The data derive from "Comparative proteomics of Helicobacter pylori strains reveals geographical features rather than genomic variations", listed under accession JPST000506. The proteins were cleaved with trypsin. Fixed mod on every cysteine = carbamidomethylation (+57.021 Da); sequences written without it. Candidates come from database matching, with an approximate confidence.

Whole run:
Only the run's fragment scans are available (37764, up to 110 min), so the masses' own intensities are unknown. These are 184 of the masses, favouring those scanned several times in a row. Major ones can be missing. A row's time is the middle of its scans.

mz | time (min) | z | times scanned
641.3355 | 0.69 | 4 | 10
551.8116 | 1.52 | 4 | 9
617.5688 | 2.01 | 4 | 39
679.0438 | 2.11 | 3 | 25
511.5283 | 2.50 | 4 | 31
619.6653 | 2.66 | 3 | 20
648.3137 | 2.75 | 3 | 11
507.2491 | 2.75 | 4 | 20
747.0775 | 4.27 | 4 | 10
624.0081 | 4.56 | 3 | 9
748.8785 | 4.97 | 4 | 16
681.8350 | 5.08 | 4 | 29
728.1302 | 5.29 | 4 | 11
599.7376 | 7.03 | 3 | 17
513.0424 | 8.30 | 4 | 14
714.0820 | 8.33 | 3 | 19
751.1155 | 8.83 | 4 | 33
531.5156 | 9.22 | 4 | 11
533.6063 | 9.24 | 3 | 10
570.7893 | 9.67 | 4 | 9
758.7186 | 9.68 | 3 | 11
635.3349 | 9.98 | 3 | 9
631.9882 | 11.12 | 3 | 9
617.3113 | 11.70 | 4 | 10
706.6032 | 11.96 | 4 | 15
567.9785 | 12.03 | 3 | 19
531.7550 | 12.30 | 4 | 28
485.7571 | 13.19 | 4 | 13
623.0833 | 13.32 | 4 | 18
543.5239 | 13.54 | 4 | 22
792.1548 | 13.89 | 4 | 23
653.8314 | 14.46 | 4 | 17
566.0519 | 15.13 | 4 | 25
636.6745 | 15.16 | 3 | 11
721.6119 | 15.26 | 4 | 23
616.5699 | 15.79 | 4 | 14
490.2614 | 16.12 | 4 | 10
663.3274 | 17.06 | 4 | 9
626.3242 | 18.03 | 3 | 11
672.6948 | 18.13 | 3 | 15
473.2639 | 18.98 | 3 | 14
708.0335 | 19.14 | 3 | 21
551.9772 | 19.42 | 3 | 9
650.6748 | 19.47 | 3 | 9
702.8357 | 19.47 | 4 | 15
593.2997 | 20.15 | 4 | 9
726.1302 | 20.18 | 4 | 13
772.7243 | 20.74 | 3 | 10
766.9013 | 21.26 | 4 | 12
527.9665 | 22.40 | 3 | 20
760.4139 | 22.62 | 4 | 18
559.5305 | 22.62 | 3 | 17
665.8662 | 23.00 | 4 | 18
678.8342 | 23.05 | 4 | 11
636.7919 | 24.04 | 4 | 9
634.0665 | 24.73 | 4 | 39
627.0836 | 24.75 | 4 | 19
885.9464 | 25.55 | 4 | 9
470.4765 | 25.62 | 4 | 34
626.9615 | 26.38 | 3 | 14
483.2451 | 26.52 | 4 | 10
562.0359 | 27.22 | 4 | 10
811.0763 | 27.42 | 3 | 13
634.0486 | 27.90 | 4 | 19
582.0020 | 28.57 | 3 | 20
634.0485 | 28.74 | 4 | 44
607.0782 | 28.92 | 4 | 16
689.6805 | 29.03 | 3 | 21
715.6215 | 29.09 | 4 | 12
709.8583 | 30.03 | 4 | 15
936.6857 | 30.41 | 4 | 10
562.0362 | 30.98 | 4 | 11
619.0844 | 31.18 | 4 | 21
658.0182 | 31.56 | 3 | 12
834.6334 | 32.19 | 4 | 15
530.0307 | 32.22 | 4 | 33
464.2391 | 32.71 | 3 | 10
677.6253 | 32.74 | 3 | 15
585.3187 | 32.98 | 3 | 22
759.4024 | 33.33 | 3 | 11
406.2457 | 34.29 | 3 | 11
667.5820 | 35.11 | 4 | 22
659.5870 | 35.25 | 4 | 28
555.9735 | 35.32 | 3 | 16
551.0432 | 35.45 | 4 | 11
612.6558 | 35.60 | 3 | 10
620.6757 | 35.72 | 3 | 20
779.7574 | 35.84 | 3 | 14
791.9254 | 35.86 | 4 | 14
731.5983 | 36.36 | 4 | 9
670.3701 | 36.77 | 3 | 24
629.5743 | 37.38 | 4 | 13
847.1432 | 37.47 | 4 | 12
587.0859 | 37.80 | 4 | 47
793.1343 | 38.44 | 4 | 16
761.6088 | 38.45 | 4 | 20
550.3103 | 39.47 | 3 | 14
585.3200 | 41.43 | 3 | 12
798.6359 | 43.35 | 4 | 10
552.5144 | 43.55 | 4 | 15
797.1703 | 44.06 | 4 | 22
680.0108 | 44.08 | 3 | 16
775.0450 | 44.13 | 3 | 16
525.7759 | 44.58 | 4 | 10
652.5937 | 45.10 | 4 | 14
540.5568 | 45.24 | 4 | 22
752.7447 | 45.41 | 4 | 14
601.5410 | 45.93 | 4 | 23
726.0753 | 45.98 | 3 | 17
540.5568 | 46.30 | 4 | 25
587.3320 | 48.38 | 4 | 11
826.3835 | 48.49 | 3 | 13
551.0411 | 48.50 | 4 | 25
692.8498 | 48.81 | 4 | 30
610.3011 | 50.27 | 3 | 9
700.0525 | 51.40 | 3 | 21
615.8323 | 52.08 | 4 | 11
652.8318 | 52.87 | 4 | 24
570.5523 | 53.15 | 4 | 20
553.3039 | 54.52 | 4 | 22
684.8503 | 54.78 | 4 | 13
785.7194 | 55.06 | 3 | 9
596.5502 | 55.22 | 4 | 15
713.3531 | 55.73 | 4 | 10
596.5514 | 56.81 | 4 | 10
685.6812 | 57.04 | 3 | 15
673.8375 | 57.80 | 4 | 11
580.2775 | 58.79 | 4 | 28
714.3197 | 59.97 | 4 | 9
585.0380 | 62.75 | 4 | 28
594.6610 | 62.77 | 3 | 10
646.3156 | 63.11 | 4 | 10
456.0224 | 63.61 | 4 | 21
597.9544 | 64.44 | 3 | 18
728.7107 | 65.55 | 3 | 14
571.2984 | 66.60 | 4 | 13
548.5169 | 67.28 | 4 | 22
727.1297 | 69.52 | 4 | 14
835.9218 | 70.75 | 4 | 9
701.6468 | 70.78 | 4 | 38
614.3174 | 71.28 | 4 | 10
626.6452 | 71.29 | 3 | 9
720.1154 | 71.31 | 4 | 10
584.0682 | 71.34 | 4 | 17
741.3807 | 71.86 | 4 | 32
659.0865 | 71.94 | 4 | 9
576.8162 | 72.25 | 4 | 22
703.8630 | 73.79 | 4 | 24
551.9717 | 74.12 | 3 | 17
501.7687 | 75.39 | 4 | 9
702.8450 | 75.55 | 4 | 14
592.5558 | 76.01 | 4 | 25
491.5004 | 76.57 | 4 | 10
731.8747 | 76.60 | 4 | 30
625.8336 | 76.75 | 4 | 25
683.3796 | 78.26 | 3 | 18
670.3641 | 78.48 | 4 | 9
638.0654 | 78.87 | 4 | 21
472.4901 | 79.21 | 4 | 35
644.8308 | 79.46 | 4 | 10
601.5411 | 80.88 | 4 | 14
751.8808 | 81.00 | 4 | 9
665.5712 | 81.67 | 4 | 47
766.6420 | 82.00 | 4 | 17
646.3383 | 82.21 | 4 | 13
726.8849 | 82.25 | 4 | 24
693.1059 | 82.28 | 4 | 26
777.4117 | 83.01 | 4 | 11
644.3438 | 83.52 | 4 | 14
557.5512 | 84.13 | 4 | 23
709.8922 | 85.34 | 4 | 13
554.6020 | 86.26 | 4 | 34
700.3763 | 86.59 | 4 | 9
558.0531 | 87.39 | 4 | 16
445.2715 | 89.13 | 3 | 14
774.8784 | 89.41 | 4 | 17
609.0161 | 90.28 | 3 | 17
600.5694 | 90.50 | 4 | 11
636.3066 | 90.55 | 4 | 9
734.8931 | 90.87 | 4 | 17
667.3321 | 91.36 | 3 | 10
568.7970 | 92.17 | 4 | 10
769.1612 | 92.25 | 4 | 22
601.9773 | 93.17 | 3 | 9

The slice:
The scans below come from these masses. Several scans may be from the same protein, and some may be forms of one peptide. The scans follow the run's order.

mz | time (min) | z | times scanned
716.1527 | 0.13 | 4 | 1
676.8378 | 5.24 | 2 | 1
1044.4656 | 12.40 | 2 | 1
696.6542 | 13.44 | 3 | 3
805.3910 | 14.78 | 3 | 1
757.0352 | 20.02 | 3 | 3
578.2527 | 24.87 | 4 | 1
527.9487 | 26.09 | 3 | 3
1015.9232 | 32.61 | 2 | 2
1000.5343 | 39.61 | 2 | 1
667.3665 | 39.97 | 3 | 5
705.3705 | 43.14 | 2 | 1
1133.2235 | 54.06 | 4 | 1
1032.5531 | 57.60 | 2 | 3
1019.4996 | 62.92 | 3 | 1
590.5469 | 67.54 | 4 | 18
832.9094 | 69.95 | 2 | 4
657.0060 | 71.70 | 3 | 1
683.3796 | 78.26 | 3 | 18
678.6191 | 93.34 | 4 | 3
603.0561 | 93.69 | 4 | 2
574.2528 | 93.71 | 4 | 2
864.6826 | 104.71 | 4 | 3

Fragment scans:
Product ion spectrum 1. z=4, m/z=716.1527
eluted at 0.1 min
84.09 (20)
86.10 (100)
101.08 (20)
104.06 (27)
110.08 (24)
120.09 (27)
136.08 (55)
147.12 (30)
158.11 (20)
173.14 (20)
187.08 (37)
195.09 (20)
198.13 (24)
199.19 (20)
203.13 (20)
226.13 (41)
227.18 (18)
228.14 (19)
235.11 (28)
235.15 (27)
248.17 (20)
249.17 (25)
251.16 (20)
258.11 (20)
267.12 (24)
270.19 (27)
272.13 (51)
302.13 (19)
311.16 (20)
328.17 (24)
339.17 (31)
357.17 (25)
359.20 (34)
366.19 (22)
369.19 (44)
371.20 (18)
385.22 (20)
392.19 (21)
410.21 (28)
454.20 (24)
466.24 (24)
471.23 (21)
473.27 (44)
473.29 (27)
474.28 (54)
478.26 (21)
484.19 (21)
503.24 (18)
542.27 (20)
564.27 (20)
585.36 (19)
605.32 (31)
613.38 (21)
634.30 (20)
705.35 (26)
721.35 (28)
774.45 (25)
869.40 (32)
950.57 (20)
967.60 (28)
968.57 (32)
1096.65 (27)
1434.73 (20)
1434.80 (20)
Potential peptides:
1) VYGGELNAQILGVISNHEILRPLVEK (prob. 60%)
From: a variant or close relative of Formyltetrahydrofolate deformylase (purU, A0A238GWF1), if the peptide is right
Assigned peaks: 1096.65 y9+, 774.45 y13++, 1434.80 y12+, 585.36 y5+

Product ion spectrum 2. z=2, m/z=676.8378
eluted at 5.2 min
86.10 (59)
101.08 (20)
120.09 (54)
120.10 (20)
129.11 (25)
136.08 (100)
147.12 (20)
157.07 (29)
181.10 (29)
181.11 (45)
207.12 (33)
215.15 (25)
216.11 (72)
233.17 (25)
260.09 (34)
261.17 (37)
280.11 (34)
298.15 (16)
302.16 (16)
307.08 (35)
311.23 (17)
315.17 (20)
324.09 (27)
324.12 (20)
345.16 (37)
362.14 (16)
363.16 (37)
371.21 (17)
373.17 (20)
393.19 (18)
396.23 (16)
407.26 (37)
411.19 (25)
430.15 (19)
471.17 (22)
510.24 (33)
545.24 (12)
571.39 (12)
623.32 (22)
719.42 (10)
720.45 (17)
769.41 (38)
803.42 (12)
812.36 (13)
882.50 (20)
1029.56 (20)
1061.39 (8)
Potential peptides:
1) YCFLFSQFLK (prob. 90%)
From: lipopolysaccharide heptosyltransferase II (BB406_02590, A0AAE5NYP9)
Assigned peaks: 769.41 y6+, 407.26 y3+, 471.17 b3+, 882.50 y7+

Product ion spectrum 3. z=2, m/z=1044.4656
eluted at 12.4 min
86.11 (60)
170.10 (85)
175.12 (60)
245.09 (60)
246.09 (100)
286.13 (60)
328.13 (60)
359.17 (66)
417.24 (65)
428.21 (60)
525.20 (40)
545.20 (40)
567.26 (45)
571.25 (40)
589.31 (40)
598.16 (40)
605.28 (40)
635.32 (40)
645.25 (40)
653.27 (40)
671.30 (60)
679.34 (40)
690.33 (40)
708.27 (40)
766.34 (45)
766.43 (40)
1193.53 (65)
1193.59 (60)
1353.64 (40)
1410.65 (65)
Potential peptides:
1) NMITAFGCGIQESFDIER (prob. 90%)
From: DNA gyrase subunit B (gyrB, P55992)
Assigned peaks: 246.09 b2+, 359.17 b3+, 1193.53 b11+, 1410.65 y12+, 1193.59 y10+, 175.12 y1+, 428.21 int GIQE, 679.34 y5+

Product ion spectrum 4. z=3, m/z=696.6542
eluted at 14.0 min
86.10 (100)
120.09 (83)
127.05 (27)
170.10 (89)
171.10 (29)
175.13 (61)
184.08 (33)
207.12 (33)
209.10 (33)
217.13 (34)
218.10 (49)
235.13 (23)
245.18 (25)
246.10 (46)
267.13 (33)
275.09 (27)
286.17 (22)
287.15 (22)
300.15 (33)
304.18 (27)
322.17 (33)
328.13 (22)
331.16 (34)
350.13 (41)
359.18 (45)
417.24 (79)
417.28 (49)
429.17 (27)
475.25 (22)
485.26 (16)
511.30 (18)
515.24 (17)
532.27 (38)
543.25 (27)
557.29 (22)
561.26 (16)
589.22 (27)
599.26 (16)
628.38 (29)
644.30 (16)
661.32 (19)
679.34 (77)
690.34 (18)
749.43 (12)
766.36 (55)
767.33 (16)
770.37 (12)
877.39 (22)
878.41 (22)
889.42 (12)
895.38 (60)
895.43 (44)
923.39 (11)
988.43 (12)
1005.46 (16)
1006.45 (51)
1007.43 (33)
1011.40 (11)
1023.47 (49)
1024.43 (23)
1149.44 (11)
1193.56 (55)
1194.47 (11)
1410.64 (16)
The same neutral mass as scan 3, at another charge, but 2 min later. Recurring here: scan 3's b3+, b11+, y5+ and y12+.
Potential peptides:
1) NMITAFGCGIQESFDIER (prob. 90%)
From: DNA gyrase subunit B (gyrB, P55992)
Assigned peaks: 417.24 y3+, 679.34 y5+, 895.38 b8+, 1193.56 b11+, 1006.45 y8-NH3+, 1023.47 y8+, 359.18 b3+, 350.13 int SFD, 532.27 y4+, 877.39 b8-H2O+, 661.32 y5-H2O+, 515.24 y4-NH3+, 1410.64 y12+, 1005.46 y8-H2O+

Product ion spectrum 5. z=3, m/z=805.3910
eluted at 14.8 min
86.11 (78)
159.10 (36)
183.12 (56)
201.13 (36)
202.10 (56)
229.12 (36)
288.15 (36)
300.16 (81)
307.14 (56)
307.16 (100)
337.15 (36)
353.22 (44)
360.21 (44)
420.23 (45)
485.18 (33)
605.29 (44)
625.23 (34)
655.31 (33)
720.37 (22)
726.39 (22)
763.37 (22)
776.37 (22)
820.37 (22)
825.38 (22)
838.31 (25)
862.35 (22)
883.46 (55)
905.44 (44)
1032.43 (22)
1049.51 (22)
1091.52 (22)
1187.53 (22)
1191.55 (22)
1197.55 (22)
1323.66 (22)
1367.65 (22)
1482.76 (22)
Potential peptides: no peptide assigned

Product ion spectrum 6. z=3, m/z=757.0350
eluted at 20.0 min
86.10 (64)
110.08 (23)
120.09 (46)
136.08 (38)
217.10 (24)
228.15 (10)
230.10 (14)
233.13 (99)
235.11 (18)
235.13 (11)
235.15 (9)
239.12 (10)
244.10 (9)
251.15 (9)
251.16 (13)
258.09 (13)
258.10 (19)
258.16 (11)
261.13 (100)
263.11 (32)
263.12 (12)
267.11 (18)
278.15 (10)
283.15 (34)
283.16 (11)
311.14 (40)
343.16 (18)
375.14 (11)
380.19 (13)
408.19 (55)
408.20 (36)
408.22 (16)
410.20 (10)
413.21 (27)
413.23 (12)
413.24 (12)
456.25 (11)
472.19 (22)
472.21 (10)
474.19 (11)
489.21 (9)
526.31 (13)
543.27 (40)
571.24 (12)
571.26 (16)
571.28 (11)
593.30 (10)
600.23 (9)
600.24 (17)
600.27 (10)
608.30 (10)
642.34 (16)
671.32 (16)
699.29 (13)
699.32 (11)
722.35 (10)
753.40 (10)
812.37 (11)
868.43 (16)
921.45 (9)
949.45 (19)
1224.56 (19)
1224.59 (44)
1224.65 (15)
Potential peptides:
1) FDIPYFYAPCIDQILHEK (prob. 35%)
From: a variant or close relative of Formyltetrahydrofolate deformylase (purU, A0A238GWF1), if the peptide is right
Assigned peaks: 263.11 b2+, 413.21 y3+, 235.11 a2+, 526.31 y4+

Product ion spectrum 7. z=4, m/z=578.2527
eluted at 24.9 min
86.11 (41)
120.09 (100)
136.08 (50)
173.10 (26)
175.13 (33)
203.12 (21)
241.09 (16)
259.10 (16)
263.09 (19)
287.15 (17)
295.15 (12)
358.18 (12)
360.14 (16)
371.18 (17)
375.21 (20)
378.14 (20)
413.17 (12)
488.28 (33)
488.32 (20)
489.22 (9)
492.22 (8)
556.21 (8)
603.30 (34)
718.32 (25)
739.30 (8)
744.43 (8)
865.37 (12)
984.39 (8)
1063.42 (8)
Potential peptides:
1) ATEEIYEEFADM(ox)FDDLAER (prob. 60%)
From: DNA protection during starvation protein (dps, P43313), if the peptide is right
Assigned peaks: 603.30 y5+, 488.28 y4+, 718.32 y6+, 375.21 y3+, 413.17 b4-H2O+

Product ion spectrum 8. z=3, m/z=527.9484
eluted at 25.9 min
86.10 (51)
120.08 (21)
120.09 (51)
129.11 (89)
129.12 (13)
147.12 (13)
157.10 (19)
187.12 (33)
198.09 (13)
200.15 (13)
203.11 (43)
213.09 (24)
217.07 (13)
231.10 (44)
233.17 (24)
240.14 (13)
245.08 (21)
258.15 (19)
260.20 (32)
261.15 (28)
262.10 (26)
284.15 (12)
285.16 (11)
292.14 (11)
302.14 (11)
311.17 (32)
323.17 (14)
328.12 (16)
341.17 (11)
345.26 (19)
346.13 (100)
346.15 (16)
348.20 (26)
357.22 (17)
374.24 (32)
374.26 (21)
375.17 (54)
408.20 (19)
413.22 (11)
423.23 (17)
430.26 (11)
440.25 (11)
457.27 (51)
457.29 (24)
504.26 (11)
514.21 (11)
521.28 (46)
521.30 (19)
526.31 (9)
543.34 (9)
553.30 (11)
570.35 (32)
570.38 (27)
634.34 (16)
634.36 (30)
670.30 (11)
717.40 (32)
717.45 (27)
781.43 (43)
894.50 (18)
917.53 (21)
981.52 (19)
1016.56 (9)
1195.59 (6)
Potential peptides:
1) GVTEDVSLFIM(ox)NLK (prob. 90%)
From: DNA-directed RNA polymerase subunit alpha (rpoA, Q9ZJT5)
Assigned peaks: 521.28 y4+, 781.43 y6+, 374.24 y3+, 634.36 y5+, 261.15 y4++, 120.08 F immonium, 258.15 b3+, 894.50 y7+, 357.22 y3-NH3+, 240.14 b3-H2O+, 504.26 y4-NH3+, 670.30 b7-H2O+

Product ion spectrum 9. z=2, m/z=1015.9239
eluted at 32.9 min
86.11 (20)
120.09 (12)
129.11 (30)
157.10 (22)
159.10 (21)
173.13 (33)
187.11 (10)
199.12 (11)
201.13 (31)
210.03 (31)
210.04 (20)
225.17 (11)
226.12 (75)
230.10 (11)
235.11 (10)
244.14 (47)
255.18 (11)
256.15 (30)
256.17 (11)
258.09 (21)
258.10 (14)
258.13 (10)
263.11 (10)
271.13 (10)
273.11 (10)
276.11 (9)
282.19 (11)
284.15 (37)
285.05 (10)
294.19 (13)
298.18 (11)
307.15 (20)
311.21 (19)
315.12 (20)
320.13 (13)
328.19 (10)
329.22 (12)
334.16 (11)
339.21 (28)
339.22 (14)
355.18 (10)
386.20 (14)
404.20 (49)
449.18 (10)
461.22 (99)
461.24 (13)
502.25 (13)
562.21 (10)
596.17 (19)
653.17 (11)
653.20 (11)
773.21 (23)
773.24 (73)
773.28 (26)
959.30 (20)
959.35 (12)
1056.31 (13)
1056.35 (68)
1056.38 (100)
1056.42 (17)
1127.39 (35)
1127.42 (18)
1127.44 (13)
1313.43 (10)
Potential peptides:
1) YAEQNCQENHGQFFMK (prob. 60%)
From: DUF874 family protein (HPKE_13520, A0A7G1HSK0), if the peptide is right
Assigned peaks: 235.11 b2+

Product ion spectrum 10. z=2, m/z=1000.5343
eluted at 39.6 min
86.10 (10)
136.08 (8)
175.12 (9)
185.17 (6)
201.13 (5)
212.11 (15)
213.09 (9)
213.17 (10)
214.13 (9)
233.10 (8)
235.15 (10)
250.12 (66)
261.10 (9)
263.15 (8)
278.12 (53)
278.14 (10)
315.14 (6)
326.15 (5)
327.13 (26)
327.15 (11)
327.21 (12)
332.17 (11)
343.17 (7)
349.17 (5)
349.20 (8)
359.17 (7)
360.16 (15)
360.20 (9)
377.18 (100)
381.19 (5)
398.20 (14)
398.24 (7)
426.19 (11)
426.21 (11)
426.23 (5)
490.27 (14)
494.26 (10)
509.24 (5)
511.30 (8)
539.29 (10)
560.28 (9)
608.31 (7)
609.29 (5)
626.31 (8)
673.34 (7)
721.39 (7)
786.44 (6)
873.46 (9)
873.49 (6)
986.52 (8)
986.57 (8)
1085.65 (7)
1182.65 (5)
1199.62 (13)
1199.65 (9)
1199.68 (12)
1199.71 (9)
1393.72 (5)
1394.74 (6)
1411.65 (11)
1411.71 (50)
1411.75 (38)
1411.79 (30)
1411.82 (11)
Potential peptides:
1) NYVLVPDNVISLLAENAR (prob. 99%)
From: UPF0763 protein HP_0664 (HP_0664, P64663)
Assigned peaks: 377.18 b3+, 250.12 a2+, 278.12 b2+, 1411.75 y13+, 327.13 int PDN, 360.16 b3-NH3+, 490.27 b4+, 1199.68 y11+, 539.29 int PDNVI, 560.28 y5+, 360.20 y3+, 626.31 int PDNVIS, 986.57 y9+, 1085.65 y10+, 343.17 y3-NH3+, 359.17 b3-H2O+, 1394.74 y13-NH3+, 873.49 y8+, 786.44 y7+, 1182.65 y11-NH3+

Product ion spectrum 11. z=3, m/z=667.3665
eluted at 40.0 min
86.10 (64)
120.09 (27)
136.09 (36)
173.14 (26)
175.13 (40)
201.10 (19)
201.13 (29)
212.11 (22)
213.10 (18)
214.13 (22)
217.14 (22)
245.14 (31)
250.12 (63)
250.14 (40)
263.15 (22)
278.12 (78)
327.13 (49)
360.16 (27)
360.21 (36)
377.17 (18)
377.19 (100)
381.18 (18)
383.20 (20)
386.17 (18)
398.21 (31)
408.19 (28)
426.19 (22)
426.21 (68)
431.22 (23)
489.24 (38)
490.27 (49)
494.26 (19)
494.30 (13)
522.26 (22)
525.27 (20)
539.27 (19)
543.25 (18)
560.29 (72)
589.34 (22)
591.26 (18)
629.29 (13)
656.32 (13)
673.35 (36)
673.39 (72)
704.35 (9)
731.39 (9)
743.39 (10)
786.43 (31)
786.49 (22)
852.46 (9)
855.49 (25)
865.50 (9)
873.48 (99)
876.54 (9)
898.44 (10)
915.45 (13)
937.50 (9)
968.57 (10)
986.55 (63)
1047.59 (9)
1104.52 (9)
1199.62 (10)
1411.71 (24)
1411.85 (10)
The same neutral mass as scan 10, in a different charge state and at about the same time. Recurring here: that scan's b2+, b4+, y5+ and y8+.
Potential peptides:
1) NYVLVPDNVISLLAENAR (prob. 90%)
From: UPF0763 protein HP_0664 (HP_0664, P64663)
Assigned peaks: 873.48 y8+, 278.12 b2+, 560.29 y5+, 250.12 a2+, 986.55 y9+, 327.13 int PDN, 490.27 b4+, 489.24 y4+, 360.16 b3-NH3+, 589.34 b5+, 386.17 int AENA, 543.25 y5-NH3+, 915.45 b8+, 898.44 b8-NH3+, 968.57 y9-H2O+

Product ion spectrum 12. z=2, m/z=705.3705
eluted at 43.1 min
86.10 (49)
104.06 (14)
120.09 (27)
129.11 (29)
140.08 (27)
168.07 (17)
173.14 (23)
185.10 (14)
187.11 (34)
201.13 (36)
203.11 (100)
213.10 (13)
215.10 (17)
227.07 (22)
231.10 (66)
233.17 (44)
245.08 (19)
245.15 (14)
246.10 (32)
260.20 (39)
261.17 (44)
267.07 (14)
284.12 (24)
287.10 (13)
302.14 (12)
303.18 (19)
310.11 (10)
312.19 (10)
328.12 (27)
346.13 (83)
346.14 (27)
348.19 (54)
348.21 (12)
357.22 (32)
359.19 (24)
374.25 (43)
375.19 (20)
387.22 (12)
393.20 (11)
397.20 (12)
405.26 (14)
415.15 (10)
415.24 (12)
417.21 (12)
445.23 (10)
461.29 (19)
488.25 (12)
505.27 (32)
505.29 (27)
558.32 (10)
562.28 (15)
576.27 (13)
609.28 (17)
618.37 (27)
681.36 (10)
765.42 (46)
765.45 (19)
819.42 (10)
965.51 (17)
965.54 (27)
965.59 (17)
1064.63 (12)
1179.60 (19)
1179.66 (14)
Potential peptides:
1) TEDVSLFIMNLK (prob. 99%)
From: DNA-directed RNA polymerase subunit alpha (rpoA, Q9ZJT5)
Assigned peaks: 346.13 b3+, 231.10 b2+, 348.19 int SLF, 765.42 y6+, 374.25 int LFI, 505.27 y4+, 357.22 y3-NH3+, 618.37 y5+, 965.54 y8+, 1179.66 y10+, 488.25 y4-NH3+, 1064.63 y9+

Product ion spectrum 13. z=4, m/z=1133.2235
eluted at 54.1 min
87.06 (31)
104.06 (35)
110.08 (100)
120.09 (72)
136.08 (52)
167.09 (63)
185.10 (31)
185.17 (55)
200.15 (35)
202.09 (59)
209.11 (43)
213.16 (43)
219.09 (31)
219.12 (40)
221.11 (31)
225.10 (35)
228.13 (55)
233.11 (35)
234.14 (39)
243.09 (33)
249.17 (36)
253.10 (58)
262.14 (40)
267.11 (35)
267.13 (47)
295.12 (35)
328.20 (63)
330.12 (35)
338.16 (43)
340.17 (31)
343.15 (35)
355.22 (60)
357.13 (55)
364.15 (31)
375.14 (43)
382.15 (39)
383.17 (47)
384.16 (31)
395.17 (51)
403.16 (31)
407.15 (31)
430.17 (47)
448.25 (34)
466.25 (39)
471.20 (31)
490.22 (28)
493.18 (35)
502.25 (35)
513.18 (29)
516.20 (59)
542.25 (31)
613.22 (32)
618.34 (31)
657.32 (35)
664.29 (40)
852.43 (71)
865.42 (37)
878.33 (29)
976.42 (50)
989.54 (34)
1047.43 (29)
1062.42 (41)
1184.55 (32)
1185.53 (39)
Potential peptides: no peptide assigned

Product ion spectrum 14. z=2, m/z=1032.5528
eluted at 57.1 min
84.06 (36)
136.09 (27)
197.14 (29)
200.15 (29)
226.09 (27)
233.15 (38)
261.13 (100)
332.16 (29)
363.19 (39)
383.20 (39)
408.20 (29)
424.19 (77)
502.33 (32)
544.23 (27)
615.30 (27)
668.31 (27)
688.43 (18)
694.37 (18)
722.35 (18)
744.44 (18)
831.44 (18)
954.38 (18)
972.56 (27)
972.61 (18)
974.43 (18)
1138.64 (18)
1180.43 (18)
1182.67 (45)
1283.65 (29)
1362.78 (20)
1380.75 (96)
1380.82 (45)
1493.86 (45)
Potential peptides:
1) M(ox)LYFLPTPIGNLADITLR (prob. 90%)
From: Ribosomal RNA small subunit methyltransferase I (rsmI, A0A4Y4UQF3)
Assigned peaks: 424.19 b3+, 1182.67 y11+, 1493.86 y14+, 502.33 y4+

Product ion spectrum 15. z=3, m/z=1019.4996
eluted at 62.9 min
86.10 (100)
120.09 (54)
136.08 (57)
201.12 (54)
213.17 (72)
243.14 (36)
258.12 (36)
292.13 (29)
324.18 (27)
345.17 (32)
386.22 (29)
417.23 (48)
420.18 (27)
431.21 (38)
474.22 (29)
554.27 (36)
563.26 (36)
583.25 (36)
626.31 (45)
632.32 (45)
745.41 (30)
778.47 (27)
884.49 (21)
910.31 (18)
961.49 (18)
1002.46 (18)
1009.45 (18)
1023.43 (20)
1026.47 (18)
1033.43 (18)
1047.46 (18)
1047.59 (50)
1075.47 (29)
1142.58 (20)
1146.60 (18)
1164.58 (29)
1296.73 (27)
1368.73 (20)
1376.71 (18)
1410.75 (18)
Potential peptides:
1) LSETPIDKHNDFLYHKTTYAPFYQK (prob. 25%)
From: a variant or close relative of Bifunctional anthranilate synthase component I family protein/class IV aminotransferase (HGK51_01505, A0ABD7CBW2), if the peptide is right
Assigned peaks: 201.12 b2+, 431.21 b4+, 884.49 b8+, 1142.58 y18-NH3++, 961.49 y15++

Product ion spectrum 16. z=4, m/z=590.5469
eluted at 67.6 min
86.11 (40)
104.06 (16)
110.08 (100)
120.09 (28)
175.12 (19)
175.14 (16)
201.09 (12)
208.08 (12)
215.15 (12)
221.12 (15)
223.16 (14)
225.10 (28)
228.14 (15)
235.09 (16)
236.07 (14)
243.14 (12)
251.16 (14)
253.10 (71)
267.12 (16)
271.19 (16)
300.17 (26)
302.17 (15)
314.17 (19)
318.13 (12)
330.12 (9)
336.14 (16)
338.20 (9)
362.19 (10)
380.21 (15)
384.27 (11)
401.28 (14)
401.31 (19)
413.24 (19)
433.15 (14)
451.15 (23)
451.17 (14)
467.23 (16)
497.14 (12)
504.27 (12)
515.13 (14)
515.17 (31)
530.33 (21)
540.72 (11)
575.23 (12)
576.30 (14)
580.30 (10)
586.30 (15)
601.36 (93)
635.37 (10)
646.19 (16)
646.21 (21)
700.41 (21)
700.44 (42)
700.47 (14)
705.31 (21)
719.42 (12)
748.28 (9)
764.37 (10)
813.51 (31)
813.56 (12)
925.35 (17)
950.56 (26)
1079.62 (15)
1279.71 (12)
Potential peptides:
1) DHM(ox)DMPSLHSLEHLVAEIIR (prob. 70%)
2) DHMDM(ox)PSLHSLEHLVAEIIR (prob. 25%)
From: S-ribosylhomocysteine lyase (luxS, O24931)
Assigned peaks for the leading candidate: 601.36 y5+, 700.44 y6+, 813.51 y7+, 225.10 a2+, 950.56 y8+, 451.15 b4-CH4SO+, 530.33 y4+, 705.31 b12++, 175.12 y1+, 925.35 b8-H2O+, 646.19 b5+, 586.30 precursor-NH3++++, 1079.62 y9+, 401.28 y3+, 575.23 b10-H2O++, 1279.71 y11+, 497.14 b4-H2O+, 384.27 y3-NH3+, 540.72 b9++

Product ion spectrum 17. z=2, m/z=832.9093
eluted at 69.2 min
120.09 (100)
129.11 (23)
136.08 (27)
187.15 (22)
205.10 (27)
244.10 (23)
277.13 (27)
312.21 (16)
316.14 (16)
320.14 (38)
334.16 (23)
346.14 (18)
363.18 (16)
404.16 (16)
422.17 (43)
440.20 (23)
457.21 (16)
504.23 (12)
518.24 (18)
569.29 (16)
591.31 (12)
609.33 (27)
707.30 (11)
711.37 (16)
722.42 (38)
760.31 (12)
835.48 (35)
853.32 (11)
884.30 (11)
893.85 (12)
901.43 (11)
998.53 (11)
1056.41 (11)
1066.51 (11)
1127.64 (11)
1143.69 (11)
Potential peptides:
1) FGDAFEYLIGEYLK (prob. 60%)
From: a variant or close relative of type II site-specific deoxyribonuclease (1351, Q2UW00), if the peptide is right
Assigned peaks: 722.42 y6+, 835.48 y7+, 609.33 y5+, 591.31 y5-H2O+

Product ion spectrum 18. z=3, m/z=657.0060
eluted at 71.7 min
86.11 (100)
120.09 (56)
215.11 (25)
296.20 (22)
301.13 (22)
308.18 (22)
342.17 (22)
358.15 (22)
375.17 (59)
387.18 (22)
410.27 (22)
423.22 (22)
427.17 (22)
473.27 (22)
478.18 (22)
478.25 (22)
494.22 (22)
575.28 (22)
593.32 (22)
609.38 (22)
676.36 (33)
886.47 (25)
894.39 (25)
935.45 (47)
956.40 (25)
Potential peptides:
1) M(ox)NLLSLFAGAGGLDLGFEK (prob. 60%)
From: Cytosine-specific methyltransferase (F7218_06885, A0A1Q2RT91), if the peptide is right
Assigned peaks: 375.17 b3+, 358.15 b3-NH3+, 423.22 y3+, 575.28 b5+, 593.32 y5+

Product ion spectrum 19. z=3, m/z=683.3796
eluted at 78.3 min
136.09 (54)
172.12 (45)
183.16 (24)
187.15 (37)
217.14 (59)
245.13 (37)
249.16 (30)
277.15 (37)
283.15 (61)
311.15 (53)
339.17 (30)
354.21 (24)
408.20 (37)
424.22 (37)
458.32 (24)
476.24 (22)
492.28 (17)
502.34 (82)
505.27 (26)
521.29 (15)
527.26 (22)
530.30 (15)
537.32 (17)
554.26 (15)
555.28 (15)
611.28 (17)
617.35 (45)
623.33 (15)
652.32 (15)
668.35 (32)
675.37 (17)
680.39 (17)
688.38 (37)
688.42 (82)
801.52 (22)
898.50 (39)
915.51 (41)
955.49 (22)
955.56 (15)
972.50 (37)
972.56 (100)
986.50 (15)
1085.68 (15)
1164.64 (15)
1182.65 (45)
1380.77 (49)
Potential peptides:
1) MLYFLPTPIGNLADITLR (prob. 90%)
From: Ribosomal RNA small subunit methyltransferase I (rsmI, A0A4Y4UQF3)
Assigned peaks: 972.56 y9+, 502.34 y4+, 1380.77 y13+, 915.51 y8+, 898.50 y8-NH3+, 245.13 b2+, 408.20 b3+, 424.22 int LYF, 668.35 b5+, 555.28 b4+

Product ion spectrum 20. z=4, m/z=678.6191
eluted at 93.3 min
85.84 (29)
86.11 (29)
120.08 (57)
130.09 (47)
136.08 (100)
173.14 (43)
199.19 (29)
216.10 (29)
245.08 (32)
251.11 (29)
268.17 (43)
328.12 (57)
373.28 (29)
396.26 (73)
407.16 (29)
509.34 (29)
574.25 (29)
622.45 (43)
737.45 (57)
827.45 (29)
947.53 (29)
Potential peptides:
1) KPAVILDLDETVLNTFDYAGYLIK (prob. 60%)
From: 5'-nucleotidase, lipoprotein e(P4) family (HGK51_06145, A0ABD7CDB6), if the peptide is right
Assigned peaks: 396.26 b4+, 737.45 b7+, 373.28 y3+, 509.34 b5+

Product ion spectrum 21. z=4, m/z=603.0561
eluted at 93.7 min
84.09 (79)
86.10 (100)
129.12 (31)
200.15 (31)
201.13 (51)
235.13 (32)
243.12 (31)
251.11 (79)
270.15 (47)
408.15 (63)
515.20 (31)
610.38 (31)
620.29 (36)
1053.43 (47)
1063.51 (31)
Potential peptides:
1) DYEIVLQVGDTLHDFDALFAK (prob. 30%)
2) DYEIVLQVGDTLHDFDAIFAK (prob. 30%)
From: 5'-nucleotidase, lipoprotein e(P4) family (HGK51_06145, A0ABD7CDB6), if the peptide is right
Assigned peaks for the leading candidate: 408.15 b3+, 620.29 b5+, 1063.51 y9+

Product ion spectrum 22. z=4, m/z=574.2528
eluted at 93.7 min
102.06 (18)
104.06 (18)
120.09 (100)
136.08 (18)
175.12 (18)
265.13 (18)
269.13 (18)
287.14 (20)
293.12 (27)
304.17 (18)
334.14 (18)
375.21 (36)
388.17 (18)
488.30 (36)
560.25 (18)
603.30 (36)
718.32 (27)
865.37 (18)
Potential peptides:
1) ATEEIYEEFADMFDDLAER (prob. 60%)
From: DNA protection during starvation protein (dps, P43313), if the peptide is right
Assigned peaks: 375.21 y3+, 603.30 y5+, 287.14 y2-NH3+, 304.17 y2+

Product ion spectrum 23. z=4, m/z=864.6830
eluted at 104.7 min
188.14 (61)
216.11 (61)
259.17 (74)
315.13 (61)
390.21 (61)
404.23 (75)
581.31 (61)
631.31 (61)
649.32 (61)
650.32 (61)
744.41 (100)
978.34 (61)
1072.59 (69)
Potential peptides: none found

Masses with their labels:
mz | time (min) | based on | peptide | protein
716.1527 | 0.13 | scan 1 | VYGGELNAQILGVISNHEILRPLVEK (uncertain) | a variant or close relative of purU, if the peptide is right
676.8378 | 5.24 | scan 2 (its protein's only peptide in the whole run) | YCFLFSQFLK | lipopolysaccharide heptosyltransferase II (A0AAE5NYP9) (rests on one peptide)
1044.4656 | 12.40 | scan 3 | NMITAFGCGIQESFDIER | gyrB
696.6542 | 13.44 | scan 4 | NMITAFGCGIQESFDIER | gyrB
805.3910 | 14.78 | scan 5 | unknown | -
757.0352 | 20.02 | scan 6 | FDIPYFYAPCIDQILHEK (only a guess) | a variant or close relative of purU, if the peptide is right
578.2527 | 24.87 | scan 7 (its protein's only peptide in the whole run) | ATEEIYEEFADM(ox)FDDLAER (uncertain) | dps, if the peptide is right (rests on one peptide)
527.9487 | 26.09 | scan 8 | GVTEDVSLFIM(ox)NLK | rpoA
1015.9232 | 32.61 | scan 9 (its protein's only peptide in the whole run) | YAEQNCQENHGQFFMK (uncertain) | DUF874 family protein (A0A7G1HSK0), if the peptide is right (rests on one peptide)
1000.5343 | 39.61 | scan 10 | NYVLVPDNVISLLAENAR | HP_0664
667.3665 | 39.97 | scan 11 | NYVLVPDNVISLLAENAR | HP_0664
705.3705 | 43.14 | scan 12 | TEDVSLFIMNLK | rpoA
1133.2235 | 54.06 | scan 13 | unknown | -
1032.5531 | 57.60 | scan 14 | M(ox)LYFLPTPIGNLADITLR | rsmI
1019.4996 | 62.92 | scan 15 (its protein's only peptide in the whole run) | LSETPIDKHNDFLYHKTTYAPFYQK (only a guess) | a variant or close relative of Bifunctional anthranilate synthase component I family protein/class IV aminotransferase (A0ABD7CBW2), if the peptide is right (rests on one peptide)
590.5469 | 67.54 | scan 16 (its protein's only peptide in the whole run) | DHM(ox)DMPSLHSLEHLVAEIIR (site uncertain) | luxS (rests on one peptide)
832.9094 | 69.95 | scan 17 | FGDAFEYLIGEYLK (uncertain) | a variant or close relative of type II site-specific deoxyribonuclease (Q2UW00), if the peptide is right
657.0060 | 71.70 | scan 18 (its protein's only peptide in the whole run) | M(ox)NLLSLFAGAGGLDLGFEK (uncertain) | Cytosine-specific methyltransferase (A0A1Q2RT91), if the peptide is right (rests on one peptide)
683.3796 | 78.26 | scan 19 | MLYFLPTPIGNLADITLR | rsmI
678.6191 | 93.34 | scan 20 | KPAVILDLDETVLNTFDYAGYLIK (uncertain) | 5'-nucleotidase, lipoprotein e(P4) family (A0ABD7CDB6), if the peptide is right
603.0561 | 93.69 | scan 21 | DYEIVLQVGDTLHDFDALFAK (only a guess) | 5'-nucleotidase, lipoprotein e(P4) family (A0ABD7CDB6), if the peptide is right
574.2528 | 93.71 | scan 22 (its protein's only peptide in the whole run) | ATEEIYEEFADMFDDLAER (uncertain) | dps, if the peptide is right (rests on one peptide)
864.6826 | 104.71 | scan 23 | unknown | -

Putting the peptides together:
- Scans 8 and 12: 2 peptides of DNA-directed RNA polymerase subunit alpha (rpoA, Q9ZJT5). These scans cover residues 73-86 of its 344 residues.